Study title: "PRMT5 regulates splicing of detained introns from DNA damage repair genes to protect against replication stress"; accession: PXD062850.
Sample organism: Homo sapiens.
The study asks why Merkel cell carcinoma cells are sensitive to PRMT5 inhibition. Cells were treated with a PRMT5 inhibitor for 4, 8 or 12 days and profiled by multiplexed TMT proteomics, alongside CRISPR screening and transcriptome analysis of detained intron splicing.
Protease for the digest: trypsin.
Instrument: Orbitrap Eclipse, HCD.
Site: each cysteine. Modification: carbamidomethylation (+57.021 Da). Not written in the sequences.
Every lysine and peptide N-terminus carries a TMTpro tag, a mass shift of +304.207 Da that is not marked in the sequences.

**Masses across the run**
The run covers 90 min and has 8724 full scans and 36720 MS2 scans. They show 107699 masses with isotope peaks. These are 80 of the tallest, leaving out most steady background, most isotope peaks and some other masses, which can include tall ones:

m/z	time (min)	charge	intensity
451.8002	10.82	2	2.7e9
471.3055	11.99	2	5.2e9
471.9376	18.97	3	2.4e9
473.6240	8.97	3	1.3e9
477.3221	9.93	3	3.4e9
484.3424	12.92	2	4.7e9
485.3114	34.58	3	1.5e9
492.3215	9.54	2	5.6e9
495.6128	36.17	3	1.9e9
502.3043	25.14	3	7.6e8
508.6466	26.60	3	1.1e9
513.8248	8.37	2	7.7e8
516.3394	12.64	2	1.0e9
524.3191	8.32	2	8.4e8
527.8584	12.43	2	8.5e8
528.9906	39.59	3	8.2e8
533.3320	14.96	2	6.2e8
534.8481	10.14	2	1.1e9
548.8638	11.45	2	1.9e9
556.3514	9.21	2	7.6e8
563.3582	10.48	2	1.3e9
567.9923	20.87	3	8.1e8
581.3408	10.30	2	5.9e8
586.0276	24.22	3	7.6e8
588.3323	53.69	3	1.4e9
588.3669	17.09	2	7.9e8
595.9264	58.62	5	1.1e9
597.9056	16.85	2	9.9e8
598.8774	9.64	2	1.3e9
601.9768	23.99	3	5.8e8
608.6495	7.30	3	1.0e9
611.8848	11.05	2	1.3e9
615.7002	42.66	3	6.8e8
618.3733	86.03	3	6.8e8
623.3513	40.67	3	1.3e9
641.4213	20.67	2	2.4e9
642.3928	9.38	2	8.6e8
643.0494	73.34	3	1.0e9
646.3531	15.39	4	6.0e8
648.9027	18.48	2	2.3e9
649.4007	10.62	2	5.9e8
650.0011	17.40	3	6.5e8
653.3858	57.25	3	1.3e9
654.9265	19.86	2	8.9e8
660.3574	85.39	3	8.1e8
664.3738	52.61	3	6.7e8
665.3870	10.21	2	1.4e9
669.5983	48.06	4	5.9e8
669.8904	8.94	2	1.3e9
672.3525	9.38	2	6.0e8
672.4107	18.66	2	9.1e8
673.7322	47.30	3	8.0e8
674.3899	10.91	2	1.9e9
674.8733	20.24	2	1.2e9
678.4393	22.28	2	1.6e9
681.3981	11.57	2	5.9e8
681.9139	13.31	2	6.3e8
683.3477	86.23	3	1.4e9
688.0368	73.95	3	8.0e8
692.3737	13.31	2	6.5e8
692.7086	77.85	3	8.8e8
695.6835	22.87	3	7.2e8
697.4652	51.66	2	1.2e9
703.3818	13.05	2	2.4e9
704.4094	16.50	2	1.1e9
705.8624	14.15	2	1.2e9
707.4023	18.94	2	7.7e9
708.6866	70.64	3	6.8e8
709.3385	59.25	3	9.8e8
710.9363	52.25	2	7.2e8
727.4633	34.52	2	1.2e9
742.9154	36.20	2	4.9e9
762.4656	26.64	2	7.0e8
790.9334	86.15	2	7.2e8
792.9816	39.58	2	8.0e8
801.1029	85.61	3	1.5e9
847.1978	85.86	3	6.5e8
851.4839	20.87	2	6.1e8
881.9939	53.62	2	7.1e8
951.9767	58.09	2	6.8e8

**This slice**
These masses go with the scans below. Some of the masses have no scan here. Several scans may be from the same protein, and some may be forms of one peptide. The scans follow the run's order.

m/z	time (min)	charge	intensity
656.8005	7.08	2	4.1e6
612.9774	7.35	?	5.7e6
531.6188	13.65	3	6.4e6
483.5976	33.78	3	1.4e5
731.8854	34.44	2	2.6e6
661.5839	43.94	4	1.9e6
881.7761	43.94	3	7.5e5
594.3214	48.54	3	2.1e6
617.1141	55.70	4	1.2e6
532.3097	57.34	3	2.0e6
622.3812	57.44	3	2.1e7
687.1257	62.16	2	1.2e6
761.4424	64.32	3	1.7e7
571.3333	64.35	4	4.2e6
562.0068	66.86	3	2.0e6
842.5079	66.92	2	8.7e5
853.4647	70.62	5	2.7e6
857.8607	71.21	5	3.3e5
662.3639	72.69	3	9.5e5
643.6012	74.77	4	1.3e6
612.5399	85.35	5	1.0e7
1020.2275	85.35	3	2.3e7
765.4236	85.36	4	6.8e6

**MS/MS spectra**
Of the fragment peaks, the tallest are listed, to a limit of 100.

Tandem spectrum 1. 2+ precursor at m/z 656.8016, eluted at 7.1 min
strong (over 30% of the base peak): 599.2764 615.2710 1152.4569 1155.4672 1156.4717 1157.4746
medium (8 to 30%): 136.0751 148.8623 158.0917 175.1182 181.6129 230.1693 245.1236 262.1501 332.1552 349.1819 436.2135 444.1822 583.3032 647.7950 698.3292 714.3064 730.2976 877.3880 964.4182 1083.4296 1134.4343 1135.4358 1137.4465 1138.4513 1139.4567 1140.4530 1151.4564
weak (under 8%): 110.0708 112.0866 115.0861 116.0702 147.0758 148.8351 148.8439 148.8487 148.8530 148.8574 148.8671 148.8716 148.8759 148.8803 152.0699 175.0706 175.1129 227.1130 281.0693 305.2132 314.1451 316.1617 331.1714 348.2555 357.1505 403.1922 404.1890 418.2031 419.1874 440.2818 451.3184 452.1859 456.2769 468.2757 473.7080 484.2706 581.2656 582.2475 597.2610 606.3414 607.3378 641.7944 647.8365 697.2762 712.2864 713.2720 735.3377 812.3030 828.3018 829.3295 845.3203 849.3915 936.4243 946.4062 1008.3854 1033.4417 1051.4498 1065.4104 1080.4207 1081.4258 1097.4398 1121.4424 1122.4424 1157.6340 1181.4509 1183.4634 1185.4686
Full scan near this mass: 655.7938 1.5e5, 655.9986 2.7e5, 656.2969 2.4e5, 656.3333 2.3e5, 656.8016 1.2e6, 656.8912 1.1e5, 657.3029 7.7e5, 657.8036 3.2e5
Sequences that fit: not identified

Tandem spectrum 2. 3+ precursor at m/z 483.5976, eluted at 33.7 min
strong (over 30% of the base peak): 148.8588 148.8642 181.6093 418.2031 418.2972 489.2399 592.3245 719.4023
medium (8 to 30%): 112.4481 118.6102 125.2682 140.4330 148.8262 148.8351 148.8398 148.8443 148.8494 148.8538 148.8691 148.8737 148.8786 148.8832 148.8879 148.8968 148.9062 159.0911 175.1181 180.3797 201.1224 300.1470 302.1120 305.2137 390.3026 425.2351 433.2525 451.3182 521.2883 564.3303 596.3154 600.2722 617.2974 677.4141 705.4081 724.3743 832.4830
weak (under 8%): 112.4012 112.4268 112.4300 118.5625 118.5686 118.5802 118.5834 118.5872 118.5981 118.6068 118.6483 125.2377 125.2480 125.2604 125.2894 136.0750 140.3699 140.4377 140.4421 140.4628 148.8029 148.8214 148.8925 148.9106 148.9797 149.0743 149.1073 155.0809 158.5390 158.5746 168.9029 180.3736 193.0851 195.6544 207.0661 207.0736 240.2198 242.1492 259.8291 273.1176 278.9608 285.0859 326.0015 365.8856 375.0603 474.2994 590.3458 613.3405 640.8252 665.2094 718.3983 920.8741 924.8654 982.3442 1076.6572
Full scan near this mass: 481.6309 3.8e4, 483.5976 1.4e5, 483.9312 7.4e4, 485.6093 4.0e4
Sequences that fit:
#1 IWDLQAGADR (prob. 0.99)
Marked peaks:
159.0911 imm. W
175.1181 y_1
273.1176 y_2-NH3
300.1470 y_6-H2O++
305.2137 whole tag
390.3026 a_1
418.2031 y_4
418.2972 b_1
489.2399 y_5
600.2722 y_6-NH3
617.2974 y_6
719.4023 b_3
832.4830 b_4

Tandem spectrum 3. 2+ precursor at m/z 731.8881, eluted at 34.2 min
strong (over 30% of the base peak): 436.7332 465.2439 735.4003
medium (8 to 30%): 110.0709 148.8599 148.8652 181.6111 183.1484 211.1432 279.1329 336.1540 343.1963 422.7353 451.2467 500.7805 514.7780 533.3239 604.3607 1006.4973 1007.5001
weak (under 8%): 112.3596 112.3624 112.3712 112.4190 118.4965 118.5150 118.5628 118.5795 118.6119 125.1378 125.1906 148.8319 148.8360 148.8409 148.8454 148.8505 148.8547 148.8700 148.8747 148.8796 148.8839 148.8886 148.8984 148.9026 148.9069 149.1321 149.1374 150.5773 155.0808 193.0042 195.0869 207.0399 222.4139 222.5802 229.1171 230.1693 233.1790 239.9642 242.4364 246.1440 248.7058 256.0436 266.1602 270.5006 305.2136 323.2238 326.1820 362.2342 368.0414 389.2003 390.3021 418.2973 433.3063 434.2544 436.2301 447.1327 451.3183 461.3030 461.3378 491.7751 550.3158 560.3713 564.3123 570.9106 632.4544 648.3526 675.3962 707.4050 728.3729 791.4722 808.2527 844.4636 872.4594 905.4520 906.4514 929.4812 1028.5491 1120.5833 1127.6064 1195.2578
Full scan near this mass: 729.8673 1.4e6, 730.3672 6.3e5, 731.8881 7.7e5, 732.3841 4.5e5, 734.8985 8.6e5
Sequences that fit:
#1 IDAMHGVVGPY (prob. 0.99)
Marked peaks:
110.0709 imm. H
155.0808 internal GP
195.0869 internal HG
279.1329 y_2
305.2136 whole tag
336.1540 y_3
390.3021 a_1
418.2973 b_1
436.7332 b_5++
465.2439 b_6++
514.7780 b_7++
533.3239 b_2
564.3123 b_8++
604.3607 b_3
707.4050 a_4
728.3729 y_7
735.4003 b_4
844.4636 a_5
872.4594 b_5
929.4812 b_6
1028.5491 b_7
1127.6064 b_8

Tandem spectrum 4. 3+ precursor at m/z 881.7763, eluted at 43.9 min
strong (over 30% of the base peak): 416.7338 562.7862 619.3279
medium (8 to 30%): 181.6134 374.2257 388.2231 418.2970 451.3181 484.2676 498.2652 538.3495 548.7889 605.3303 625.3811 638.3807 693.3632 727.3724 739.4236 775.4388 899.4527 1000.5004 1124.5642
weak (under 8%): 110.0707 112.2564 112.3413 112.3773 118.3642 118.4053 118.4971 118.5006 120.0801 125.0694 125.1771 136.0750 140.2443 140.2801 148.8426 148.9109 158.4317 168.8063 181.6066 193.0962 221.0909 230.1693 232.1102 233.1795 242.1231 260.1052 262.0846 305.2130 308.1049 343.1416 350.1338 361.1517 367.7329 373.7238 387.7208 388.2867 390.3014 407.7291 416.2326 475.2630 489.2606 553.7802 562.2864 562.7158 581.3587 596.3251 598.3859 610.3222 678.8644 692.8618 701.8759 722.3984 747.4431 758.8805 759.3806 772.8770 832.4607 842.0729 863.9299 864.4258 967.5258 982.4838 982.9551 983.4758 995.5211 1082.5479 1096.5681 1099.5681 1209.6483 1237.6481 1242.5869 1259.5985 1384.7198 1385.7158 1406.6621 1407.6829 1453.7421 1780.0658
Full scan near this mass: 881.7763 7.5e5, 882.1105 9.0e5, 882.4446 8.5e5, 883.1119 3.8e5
Sequences that fit:
#1 LYGHGYEIFCVTCNSSK (prob. 0.99)
Marked peaks:
110.0707 imm. H
120.0801 imm. F
136.0750 imm. Y
193.0962 internal YG-CO
221.0909 internal YG
232.1102 internal CV-CO
260.1052 internal CV
262.0846 internal TC
305.2130 whole tag
308.1049 internal FC
343.1416 internal CVT-H2O
350.1338 internal GYE
361.1517 internal CVT
388.2231 b_4++
390.3014 a_1
407.7291 b_5-H2O++
416.7338 b_5++
418.2970 b_1
451.3181 y_1
489.2606 b_6-H2O++
498.2652 b_6++
538.3495 y_2
553.7802 b_7-H2O++
562.7862 b_7++
581.3587 b_2
610.3222 b_8-H2O++
619.3279 b_8++
625.3811 y_3
638.3807 b_3
692.8618 b_9++
693.3632 b_9++ isotope
722.3984 y_4-NH3
739.4236 y_4
747.4431 a_4
772.8770 b_10++
775.4388 b_4
832.4607 b_5
863.9299 b_12-H2O++
864.4258 b_12-H2O++ isotope
899.4527 y_5
967.5258 a_6
982.4838 y_6-H2O
983.4758 y_6-NH3
995.5211 b_6
1000.5004 y_6
1082.5479 y_7-NH3
1096.5681 a_7
1099.5681 y_7
1124.5642 b_7
1209.6483 a_8
1237.6481 b_8
1259.5985 y_8
1384.7198 b_9
1385.7158 b_9 isotope
1406.6621 y_9

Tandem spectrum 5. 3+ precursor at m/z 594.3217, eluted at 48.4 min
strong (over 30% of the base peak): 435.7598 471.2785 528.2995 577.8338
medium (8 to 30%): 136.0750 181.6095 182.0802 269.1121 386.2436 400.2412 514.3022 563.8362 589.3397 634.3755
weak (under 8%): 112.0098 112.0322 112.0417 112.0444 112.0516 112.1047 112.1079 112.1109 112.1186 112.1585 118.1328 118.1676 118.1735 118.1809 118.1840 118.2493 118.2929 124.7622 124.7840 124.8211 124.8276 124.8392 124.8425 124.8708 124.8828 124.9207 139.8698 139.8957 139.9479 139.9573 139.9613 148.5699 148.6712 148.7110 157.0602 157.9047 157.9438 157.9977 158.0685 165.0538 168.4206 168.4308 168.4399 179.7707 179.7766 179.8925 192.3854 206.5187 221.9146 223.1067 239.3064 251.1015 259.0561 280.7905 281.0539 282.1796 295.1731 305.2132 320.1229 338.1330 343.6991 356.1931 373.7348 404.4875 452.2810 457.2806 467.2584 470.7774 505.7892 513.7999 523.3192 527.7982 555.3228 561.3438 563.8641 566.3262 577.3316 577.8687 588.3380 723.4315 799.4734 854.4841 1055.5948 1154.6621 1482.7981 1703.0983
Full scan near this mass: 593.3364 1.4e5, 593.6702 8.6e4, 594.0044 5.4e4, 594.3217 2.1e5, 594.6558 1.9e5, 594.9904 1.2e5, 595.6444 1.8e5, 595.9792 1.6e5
Sequences that fit:
#1 FHPLAANVLASSSY (prob. 0.99)
Marked peaks:
136.0750 imm. Y
182.0802 y_1
251.1015 y_2-H2O
269.1121 y_2
282.1796 internal PLA
295.1731 b_2++
305.2132 whole tag
338.1330 y_3-H2O
343.6991 b_3++
356.1931 internal AANV
400.2412 b_4++
435.7598 b_5++
452.2810 b_1
467.2584 internal PLAAN
471.2785 b_6++
528.2995 b_7++
561.3438 a_2
566.3262 internal PLAANV
577.8338 b_8++
589.3397 b_2
634.3755 b_9++
799.4734 b_4
1055.5948 b_7
1154.6621 b_8

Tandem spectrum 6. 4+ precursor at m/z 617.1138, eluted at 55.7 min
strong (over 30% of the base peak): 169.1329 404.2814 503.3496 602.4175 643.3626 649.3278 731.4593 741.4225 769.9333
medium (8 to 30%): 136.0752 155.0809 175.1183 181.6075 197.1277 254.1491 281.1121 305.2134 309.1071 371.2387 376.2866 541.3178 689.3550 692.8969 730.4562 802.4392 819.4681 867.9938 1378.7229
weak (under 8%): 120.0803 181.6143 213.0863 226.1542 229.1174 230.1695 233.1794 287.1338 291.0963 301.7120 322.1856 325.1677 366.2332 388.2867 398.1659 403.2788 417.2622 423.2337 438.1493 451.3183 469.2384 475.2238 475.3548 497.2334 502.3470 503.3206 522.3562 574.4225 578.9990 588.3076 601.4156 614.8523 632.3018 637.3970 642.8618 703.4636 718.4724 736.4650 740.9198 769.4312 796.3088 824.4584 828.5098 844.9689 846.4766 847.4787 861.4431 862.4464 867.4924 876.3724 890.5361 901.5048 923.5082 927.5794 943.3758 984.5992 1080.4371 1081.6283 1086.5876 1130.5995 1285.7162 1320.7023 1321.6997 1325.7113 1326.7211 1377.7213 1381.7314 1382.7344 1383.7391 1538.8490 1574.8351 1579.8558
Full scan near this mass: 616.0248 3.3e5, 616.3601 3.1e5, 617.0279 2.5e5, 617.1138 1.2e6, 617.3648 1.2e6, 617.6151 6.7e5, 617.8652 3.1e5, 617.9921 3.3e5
Sequences that fit:
#1 VVVEPVGPVGFKPETFR (prob. 0.99)
Marked peaks:
120.0803 imm. F
155.0809 internal GP
169.1329 internal PV-CO
175.1183 y_1
197.1277 internal PV
229.1174 internal VE
254.1491 internal PVG
305.2134 whole tag
322.1856 y_2
325.1677 y_5++
376.2866 a_1
404.2814 b_1
423.2337 y_3
475.3548 a_2
503.3496 b_2
541.3178 y_6++
574.4225 a_3
578.9990 y_13+++
602.4175 b_3
614.8523 y_7++
632.3018 y_5-NH3
637.3970 internal GFK
643.3626 y_8++
649.3278 y_5
692.8969 y_9++
703.4636 a_4
731.4593 b_4
736.4650 internal VGFK
741.4225 y_10++
769.9333 y_11++
819.4681 y_12++
828.5098 b_5
867.9938 y_13++
923.5082 y_14-H2O++
927.5794 b_6
984.5992 b_7
1081.6283 y_6
1285.7162 y_8
1538.8490 y_11

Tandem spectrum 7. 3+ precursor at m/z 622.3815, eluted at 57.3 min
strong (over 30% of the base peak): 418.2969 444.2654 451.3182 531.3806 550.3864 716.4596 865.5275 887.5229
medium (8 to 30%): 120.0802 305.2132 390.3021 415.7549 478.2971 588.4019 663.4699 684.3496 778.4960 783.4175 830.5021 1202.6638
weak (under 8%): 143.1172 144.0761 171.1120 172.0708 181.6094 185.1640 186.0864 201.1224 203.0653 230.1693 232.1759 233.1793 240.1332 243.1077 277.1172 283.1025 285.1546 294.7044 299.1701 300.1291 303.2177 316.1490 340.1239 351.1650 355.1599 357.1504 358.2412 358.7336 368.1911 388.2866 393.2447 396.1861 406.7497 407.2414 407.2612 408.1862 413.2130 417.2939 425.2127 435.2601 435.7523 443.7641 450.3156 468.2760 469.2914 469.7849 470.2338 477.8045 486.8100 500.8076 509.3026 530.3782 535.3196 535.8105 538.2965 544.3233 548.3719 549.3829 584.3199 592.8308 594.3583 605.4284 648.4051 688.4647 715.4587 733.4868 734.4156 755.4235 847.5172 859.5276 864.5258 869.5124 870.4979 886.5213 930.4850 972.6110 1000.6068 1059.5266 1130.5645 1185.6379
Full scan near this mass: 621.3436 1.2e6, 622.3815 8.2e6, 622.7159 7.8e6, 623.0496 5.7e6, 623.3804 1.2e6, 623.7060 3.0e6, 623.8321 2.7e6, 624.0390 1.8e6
Sequences that fit:
#1 ILGQNGISDLVK (prob. 0.99)
Marked peaks:
143.1172 internal LG-CO
144.0761 internal NG-CO
171.1120 internal LG
172.0708 internal NG
186.0864 internal GQ
201.1224 internal IS
203.0653 internal SD
243.1077 internal QN
285.1546 internal NGI
299.1701 internal LGQ
300.1291 internal GQN
305.2132 whole tag
316.1490 internal ISD
357.1504 internal GQNG
390.3021 a_1
413.2130 internal LGQN
418.2969 b_1
451.3182 y_1
531.3806 b_2
550.3864 y_2
588.4019 b_3
663.4699 y_3
688.4647 a_4
716.4596 b_4
778.4960 y_4
830.5021 b_5
847.5172 y_5-H2O
859.5276 a_6
865.5275 y_5
869.5124 b_6-H2O
870.4979 b_6-NH3
887.5229 b_6
972.6110 a_7
1000.6068 b_7
1185.6379 b_9-NH3
1202.6638 b_9

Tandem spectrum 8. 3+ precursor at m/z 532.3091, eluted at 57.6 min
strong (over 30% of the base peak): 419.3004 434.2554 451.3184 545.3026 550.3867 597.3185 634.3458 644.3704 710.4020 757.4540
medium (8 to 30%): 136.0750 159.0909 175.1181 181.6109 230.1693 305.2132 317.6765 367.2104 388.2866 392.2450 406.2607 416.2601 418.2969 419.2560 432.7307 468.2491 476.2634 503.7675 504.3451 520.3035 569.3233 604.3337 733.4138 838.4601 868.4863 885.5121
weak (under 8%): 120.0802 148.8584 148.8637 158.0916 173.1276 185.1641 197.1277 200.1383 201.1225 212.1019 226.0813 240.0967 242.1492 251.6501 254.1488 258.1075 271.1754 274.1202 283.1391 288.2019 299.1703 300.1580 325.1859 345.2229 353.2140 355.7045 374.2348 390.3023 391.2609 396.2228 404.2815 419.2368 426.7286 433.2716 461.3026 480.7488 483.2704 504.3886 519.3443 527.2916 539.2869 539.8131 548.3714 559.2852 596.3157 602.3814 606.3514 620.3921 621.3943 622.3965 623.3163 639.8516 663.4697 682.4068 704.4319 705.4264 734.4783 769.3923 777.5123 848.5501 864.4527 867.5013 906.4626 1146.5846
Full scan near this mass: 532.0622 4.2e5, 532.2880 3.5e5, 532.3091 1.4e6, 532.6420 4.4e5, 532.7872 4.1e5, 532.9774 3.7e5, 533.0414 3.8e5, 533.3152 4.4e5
Sequences that fit:
#1 EYIQLVEQLR (prob. 0.99)
Marked peaks:
136.0750 imm. Y
158.0916 y_1-NH3
175.1181 y_1
271.1754 y_2-NH3
288.2019 y_2
305.2132 whole tag
406.2607 a_1
416.2601 y_3
434.2554 b_1
527.2916 y_4-H2O
545.3026 y_4
569.3233 a_2
597.3185 b_2
644.3704 y_5
682.4068 a_3
710.4020 b_3
757.4540 y_6
838.4601 b_4
867.5013 y_7-H2O
868.4863 y_7-NH3
885.5121 y_7

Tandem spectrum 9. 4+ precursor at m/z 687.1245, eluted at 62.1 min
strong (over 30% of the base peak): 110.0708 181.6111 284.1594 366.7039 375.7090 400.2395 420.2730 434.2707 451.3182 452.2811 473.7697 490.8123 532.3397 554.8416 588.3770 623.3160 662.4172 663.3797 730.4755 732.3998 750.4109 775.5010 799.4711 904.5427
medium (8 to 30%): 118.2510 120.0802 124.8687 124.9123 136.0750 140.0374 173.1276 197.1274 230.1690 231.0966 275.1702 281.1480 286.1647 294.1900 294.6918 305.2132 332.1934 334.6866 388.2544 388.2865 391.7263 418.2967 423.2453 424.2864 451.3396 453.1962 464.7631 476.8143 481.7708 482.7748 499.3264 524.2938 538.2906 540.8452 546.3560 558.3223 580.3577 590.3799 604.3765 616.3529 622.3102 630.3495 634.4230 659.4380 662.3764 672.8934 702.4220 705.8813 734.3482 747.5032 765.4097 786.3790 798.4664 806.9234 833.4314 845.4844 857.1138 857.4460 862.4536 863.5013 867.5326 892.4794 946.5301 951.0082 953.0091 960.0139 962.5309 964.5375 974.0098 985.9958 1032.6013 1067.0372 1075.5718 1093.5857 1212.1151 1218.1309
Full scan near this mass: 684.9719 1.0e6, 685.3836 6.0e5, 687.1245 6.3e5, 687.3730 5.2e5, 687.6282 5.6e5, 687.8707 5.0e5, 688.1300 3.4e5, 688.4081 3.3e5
Sequences that fit:
#1 QDKLWFCCLSPNHK (prob. 0.55)
Marked peaks:
110.0708 imm. H
120.0802 imm. F
294.6918 y_2++
305.2132 whole tag
391.7263 y_4-NH3++
400.2395 y_4++
451.3182 y_1
588.3770 y_2
702.4220 y_3
799.4711 y_4
974.0098 b_10++

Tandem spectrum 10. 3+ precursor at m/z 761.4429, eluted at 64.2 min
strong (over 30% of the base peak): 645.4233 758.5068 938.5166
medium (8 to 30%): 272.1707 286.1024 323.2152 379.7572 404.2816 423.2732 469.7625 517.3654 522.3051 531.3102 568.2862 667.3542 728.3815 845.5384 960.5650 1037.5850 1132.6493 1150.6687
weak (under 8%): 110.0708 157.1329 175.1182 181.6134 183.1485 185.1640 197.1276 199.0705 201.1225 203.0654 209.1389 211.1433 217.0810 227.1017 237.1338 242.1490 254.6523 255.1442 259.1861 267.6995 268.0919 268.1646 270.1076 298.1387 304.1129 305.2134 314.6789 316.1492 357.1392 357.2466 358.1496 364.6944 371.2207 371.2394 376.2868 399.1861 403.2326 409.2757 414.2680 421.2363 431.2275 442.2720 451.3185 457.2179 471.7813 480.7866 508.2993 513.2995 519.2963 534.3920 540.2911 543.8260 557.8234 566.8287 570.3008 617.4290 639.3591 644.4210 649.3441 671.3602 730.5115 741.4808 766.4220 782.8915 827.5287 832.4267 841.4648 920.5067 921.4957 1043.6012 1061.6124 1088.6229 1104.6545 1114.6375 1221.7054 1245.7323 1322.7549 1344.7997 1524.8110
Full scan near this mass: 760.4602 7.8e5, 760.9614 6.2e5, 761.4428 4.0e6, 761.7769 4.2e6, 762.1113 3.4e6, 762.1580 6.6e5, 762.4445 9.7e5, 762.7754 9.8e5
Sequences that fit:
#1 VLQLSDTAIVPIGYHVPR (prob. 0.99)
Marked peaks:
110.0708 imm. H
175.1182 y_1
183.1485 internal PI-CO
197.1276 internal VP
199.0705 internal DT-H2O
201.1225 internal LS
203.0654 internal SD
209.1389 internal HV-CO
211.1433 internal PI
217.0810 internal DT
237.1338 internal HV
242.1490 internal LQ
254.6523 y_4++
255.1442 y_2-NH3
268.1646 internal PIG
272.1707 y_2
286.1024 internal SDT-H2O
298.1387 internal LSD-H2O
304.1129 internal SDT
305.2134 whole tag
316.1492 internal LSD
358.1496 internal GYH
364.6944 y_6++
371.2394 y_3
376.2868 a_1
404.2816 b_1
421.2363 y_7++
431.2275 internal PIGY
457.2179 internal GYHV
469.7625 y_8++
508.2993 y_4
517.3654 b_2
519.2963 y_9++
568.2862 internal PIGYH
617.4290 a_3
645.4233 b_3
667.3542 internal PIGYHV
671.3602 y_5
728.3815 y_6
730.5115 a_4
741.4808 b_4-NH3
758.5068 b_4
827.5287 b_5-H2O
841.4648 y_7
845.5384 b_5
921.4957 y_8-NH3
938.5166 y_8
960.5650 b_6
1037.5850 y_9
1043.6012 b_7-H2O
1061.6124 b_7
1104.6545 a_8
1114.6375 b_8-H2O
1132.6493 b_8
1150.6687 y_10
1221.7054 y_11
1245.7323 b_9
1322.7549 y_12
1344.7997 b_10
1524.8110 y_14

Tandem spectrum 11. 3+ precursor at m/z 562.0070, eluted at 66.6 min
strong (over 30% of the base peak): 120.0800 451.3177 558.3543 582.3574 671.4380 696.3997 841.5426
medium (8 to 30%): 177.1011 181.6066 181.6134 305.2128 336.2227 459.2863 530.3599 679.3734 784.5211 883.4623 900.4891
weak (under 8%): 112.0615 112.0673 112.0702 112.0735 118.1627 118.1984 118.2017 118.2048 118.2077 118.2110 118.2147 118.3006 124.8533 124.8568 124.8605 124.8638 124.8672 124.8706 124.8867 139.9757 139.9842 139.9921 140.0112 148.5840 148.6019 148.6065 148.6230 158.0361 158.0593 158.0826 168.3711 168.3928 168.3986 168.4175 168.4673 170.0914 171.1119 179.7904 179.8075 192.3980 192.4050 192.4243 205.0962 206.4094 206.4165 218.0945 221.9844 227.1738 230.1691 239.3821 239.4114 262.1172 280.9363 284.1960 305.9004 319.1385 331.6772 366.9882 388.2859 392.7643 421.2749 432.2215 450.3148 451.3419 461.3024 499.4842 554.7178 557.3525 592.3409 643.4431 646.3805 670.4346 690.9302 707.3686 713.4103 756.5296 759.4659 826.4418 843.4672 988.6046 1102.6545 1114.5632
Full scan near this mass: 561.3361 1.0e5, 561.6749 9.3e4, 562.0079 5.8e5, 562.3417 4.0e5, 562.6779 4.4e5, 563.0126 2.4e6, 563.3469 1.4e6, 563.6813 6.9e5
Sequences that fit:
#1 PGVLLGFNMK (prob. 0.99)
Marked peaks:
120.0800 imm. F
171.1119 internal LG
177.1011 internal GF-CO
205.0962 internal GF
227.1738 internal LL
262.1172 internal FN
284.1960 internal LLG
305.2128 whole tag
319.1385 internal GFN
432.2215 internal LGFN
451.3177 y_1
459.2863 b_2
530.3599 a_3
558.3543 b_3
582.3574 y_2
643.4431 a_4
671.4380 b_4
679.3734 y_3-NH3
696.3997 y_3
756.5296 a_5
784.5211 b_5
826.4418 y_4-NH3
841.5426 b_6
843.4672 y_4
883.4623 y_5-NH3
900.4891 y_5
988.6046 b_7
1102.6545 b_8

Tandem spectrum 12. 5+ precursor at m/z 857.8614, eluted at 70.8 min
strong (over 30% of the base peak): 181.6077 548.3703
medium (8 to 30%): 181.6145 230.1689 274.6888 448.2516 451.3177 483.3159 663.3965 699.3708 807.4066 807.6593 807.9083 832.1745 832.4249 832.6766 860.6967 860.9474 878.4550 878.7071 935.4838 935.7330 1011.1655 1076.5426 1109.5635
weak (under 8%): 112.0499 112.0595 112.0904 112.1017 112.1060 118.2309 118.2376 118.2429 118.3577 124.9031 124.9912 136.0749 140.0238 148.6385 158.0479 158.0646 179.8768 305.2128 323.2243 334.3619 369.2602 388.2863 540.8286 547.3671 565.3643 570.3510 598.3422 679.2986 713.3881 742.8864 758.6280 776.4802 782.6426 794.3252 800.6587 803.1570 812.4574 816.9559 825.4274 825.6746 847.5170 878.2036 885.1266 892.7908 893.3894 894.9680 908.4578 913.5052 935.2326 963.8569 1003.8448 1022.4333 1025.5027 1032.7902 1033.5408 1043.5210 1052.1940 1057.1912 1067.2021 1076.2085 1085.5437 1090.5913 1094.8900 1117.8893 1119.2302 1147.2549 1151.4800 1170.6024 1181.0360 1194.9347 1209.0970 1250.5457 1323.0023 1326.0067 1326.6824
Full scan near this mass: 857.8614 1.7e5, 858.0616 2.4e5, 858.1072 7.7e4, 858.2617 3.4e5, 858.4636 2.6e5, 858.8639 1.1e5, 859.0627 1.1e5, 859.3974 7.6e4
Sequences that fit:
#1 KLDDDSDSPSFFEEKPEEPVVLALDPK and a sodium ion in place of a proton (+21.982 Da), position not fixed by the fragments (prob. 0.90)
Marked peaks:
274.6888 y_2++
305.2128 whole tag
369.2602 b_1++
451.3177 y_1
483.3159 b_3++
540.8286 b_4++
548.3703 y_2
598.3422 b_5++
663.3965 y_3
699.3708 b_7++
742.8864 b_8++
776.4802 y_4
816.9559 y_12++
847.5170 y_5
885.1266 b_15+++
908.4578 b_11++
1076.2085 b_20+++
1076.5426 b_20+++ isotope
1170.6024 b_23+++

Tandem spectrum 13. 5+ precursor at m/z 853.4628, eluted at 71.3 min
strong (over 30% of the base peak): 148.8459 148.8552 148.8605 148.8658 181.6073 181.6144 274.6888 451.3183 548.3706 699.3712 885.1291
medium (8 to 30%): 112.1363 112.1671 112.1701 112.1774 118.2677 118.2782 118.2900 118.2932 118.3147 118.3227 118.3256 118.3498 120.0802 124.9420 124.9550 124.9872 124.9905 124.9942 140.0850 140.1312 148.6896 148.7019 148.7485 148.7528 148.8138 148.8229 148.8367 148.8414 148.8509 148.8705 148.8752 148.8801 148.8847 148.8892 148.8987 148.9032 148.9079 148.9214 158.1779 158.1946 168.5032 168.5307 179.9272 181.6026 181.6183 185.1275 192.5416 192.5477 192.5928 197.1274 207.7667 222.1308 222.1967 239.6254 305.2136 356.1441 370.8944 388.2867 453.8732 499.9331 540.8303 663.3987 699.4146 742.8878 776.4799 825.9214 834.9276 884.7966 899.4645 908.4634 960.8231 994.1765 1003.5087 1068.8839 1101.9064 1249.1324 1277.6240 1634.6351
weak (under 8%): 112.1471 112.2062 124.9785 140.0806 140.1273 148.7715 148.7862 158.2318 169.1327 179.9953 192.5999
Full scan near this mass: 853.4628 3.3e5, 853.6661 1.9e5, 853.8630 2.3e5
Compared with scan 12, this peptide measures about 21.99 Da lighter. Shared peaks include scan 12's b_8++, b_11++, b_15+++, y_1, y_2, y_2++, y_3 and y_4. Shifted by that mass, divided by the ion's charge: that scan's b_20+++ to 1068.8839.
Sequences that fit:
#1 KLDDDSDSPSFFEEKPEEPVVLALDPK (prob. 0.99)
Marked peaks:
120.0802 imm. F
274.6888 y_2++
305.2136 whole tag
356.1441 internal PEE
451.3183 y_1
540.8303 b_4++
548.3706 y_2
663.3987 y_3
699.3712 b_7++
742.8878 b_8++
776.4799 y_4
825.9214 b_10-H2O++
834.9276 b_10++
885.1291 b_15+++
899.4645 b_11-H2O++
908.4634 b_11++
1003.5087 b_18+++
1068.8839 b_20+++
1101.9064 b_21+++

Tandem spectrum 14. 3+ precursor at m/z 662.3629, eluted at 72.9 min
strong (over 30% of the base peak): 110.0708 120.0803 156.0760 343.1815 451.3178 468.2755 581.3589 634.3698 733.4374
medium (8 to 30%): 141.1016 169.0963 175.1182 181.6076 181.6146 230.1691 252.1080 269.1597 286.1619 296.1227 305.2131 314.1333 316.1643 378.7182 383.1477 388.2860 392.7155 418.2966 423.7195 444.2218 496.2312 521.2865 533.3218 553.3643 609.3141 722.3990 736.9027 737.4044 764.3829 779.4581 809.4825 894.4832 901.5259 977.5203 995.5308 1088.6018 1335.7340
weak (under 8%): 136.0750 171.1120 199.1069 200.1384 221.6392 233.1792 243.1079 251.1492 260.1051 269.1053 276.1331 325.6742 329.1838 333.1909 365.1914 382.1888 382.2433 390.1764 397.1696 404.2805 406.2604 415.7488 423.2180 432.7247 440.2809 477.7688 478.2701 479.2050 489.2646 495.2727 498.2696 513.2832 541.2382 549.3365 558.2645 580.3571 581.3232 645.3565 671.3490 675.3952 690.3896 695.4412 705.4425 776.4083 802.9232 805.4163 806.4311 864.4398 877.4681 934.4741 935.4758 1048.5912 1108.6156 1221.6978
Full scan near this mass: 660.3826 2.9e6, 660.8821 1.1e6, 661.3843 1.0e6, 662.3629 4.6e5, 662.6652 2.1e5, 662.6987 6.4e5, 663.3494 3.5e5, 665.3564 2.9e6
Sequences that fit:
#1 YLPTDTLLNHMLIH (prob. 0.99)
Marked peaks:
110.0708 imm. H
136.0750 imm. Y
156.0760 y_1
251.1492 y_2-H2O
269.1597 y_2
296.1227 internal PTD-H2O
305.2131 whole tag
314.1333 internal PTD
325.6742 y_5++
365.1914 internal LNH
382.1888 internal HML
382.2433 y_3
383.1477 internal NHM
440.2809 a_1
468.2755 b_1
495.2727 y_4-H2O
496.2312 internal LNHM
513.2832 y_4
553.3643 a_2
581.3589 b_2
736.9027 b_10++
737.4044 b_10++ isotope
764.3829 y_6
779.4581 b_4
877.4681 y_7
894.4832 b_5
977.5203 b_6-H2O
995.5308 b_6
1108.6156 b_7
1221.6978 b_8
1335.7340 b_9

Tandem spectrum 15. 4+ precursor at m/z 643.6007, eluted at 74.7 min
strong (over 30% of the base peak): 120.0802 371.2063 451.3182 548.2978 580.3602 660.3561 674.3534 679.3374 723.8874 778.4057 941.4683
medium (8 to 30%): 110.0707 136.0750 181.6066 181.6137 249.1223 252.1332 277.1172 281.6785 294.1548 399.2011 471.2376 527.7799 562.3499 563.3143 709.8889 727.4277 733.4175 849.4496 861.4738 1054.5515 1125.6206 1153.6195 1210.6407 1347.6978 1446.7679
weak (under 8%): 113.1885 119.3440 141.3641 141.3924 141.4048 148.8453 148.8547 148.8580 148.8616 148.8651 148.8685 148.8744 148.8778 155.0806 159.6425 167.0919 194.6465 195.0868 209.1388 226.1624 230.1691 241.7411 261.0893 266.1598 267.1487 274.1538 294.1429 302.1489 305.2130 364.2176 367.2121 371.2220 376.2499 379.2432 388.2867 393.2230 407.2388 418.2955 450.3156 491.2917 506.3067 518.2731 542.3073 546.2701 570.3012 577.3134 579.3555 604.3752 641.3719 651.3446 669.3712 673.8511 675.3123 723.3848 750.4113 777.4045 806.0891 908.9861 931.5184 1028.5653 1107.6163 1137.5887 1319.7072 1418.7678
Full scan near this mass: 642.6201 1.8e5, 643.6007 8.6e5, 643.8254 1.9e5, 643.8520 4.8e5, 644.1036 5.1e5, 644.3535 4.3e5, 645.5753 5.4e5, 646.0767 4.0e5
Sequences that fit:
#1 AGDMVYIVGHVPPGFFEK (prob. 0.99)
Marked peaks:
110.0707 imm. H
120.0802 imm. F
136.0750 imm. Y
155.0806 internal PG
167.0919 internal GH-CO
195.0868 internal GH
226.1624 y_1++
249.1223 internal FE-CO
252.1332 internal PPG
277.1172 internal FE
281.6785 y_2-H2O++
294.1548 internal VGH
302.1489 internal PGF
305.2130 whole tag
364.2176 y_3++
376.2499 b_1
393.2230 internal VGHV
399.2011 internal PPGF
407.2388 internal IVGH
451.3182 y_1
546.2701 internal PPGFF
548.2978 b_3
562.3499 y_2-H2O
563.3143 y_7++
580.3602 y_2
651.3446 a_4
674.3534 b_10++
675.3123 internal PPGFFE
679.3374 b_4
709.8889 y_10++
723.8874 b_11++
727.4277 y_3
750.4113 y_11-H2O++
778.4057 b_5
849.4496 b_14++
931.5184 y_5
941.4683 b_6
1028.5653 y_6
1054.5515 b_7
1107.6163 y_7-H2O
1125.6206 y_7
1153.6195 b_8
1210.6407 b_9
1319.7072 a_10
1347.6978 b_10
1418.7678 y_10
1446.7679 b_11

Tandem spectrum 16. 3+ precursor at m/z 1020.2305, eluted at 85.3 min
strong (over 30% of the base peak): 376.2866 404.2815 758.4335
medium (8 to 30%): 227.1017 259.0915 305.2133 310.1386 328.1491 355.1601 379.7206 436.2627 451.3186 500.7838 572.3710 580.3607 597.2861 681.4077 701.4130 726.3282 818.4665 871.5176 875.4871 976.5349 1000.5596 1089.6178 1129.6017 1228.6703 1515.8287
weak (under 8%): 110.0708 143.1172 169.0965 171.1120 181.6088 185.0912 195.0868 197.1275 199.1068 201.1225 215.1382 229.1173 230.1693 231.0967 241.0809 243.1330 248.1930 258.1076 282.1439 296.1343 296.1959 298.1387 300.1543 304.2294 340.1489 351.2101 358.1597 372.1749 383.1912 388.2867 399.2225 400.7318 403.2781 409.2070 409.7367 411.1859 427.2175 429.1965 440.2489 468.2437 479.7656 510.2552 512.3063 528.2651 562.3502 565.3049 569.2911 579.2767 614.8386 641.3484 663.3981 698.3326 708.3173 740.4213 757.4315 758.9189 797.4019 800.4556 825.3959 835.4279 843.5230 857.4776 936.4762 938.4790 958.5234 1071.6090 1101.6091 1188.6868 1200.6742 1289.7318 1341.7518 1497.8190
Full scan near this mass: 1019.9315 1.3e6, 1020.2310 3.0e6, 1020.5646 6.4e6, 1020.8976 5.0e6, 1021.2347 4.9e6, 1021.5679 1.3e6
Sequences that fit:
#1 VPAEGLEEVLTTPETVLTGHTEK (prob. 0.99)
Marked peaks:
110.0708 imm. H
143.1172 internal GL-CO
169.0965 internal PA
171.1120 internal GL
195.0868 internal GH
197.1275 internal LT-H2O
199.1068 internal TP
201.1225 internal TV
215.1382 internal LT
227.1017 internal PE
229.1173 internal EV
231.0967 internal ET
241.0809 internal EE-H2O
243.1330 internal LE
258.1076 internal AEG
259.0915 internal EE
282.1439 internal EGL-H2O
296.1343 internal TGH
298.1387 internal PAE
300.1543 internal EGL
305.2133 whole tag
310.1386 internal TPE-H2O
328.1491 internal TPE
340.1489 internal EEV-H2O
355.1601 internal PAEG
358.1597 internal EEV
372.1749 internal LEE
376.2866 a_1
400.7318 y_4-H2O++
404.2815 b_1
409.7367 y_4++
427.2175 internal PETV
429.1965 internal EGLE
451.3186 y_1
468.2437 internal PAEGL
479.7656 y_6-H2O++
562.3502 y_2-H2O
572.3710 b_3
580.3607 y_2
597.2861 internal PAEGLE
641.3484 internal PETVLT
663.3981 y_3-H2O
681.4077 y_3
701.4130 b_4
740.4213 b_5-H2O
758.4335 b_5
800.4556 y_4-H2O
818.4665 y_4
843.5230 a_6
857.4776 y_5-H2O
871.5176 b_6
875.4871 y_5
958.5234 y_6-H2O
976.5349 y_6
1000.5596 b_7
1071.6090 y_7-H2O
1089.6178 y_7
1101.6091 a_8
1129.6017 b_8
1188.6868 y_8
1200.6742 a_9
1228.6703 b_9
1289.7318 y_9
1341.7518 b_10
1497.8190 y_11-H2O
1515.8287 y_11

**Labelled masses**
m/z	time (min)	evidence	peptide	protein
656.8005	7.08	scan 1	no label	-
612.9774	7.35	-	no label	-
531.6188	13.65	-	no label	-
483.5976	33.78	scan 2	IWDLQAGADR	CORO7
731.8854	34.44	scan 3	IDAMHGVVGPY	PGM1
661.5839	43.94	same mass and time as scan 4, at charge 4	LYGHGYEIFCVTCNSSK	ELP2
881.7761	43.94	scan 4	LYGHGYEIFCVTCNSSK	ELP2
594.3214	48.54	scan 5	FHPLAANVLASSSY	CORO7
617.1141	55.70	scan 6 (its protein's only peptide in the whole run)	VVVEPVGPVGFKPETFR	MRPL37 (rests on one peptide)
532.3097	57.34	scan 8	EYIQLVEQLR	VLDLR
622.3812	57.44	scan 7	ILGQNGISDLVK	LDHA
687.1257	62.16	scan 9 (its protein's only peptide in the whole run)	QDKLWFCCLSPNHK (uncertain)	ELMO3, if the peptide is right (rests on one peptide)
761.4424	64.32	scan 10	VLQLSDTAIVPIGYHVPR	CORO7
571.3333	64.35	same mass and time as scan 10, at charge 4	VLQLSDTAIVPIGYHVPR	CORO7
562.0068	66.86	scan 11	PGVLLGFNMK	ADNP
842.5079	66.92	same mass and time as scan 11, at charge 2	PGVLLGFNMK	ADNP
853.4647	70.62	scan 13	KLDDDSDSPSFFEEKPEEPVVLALDPK	ADNP
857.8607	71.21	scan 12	KLDDDSDSPSFFEEKPEEPVVLALDPK plus a sodium ion in place of a proton (+21.982 Da), site not determined	ADNP
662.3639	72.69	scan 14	YLPTDTLLNHMLIH	ADNP
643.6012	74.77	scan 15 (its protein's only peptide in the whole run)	AGDMVYIVGHVPPGFFEK	SMPDL3B (rests on one peptide)
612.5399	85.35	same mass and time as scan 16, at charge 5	VPAEGLEEVLTTPETVLTGHTEK	CORO7
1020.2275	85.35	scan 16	VPAEGLEEVLTTPETVLTGHTEK	CORO7
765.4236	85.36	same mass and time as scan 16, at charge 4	VPAEGLEEVLTTPETVLTGHTEK	CORO7

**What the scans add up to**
- Scans 2, 5, 10 and 16: 4 peptides of Coronin-7 (CORO7, P57737). These scans cover residues 330-347, 574-596, 602-615 and 621-630 of its 925 residues.
- Scans 11, 12, 13 and 14: 3 peptides of Activity-dependent neuroprotector homeobox protein (ADNP, Q9H2P0). These scans cover residues 497-510, 731-757 and 820-829 of its 1102 residues.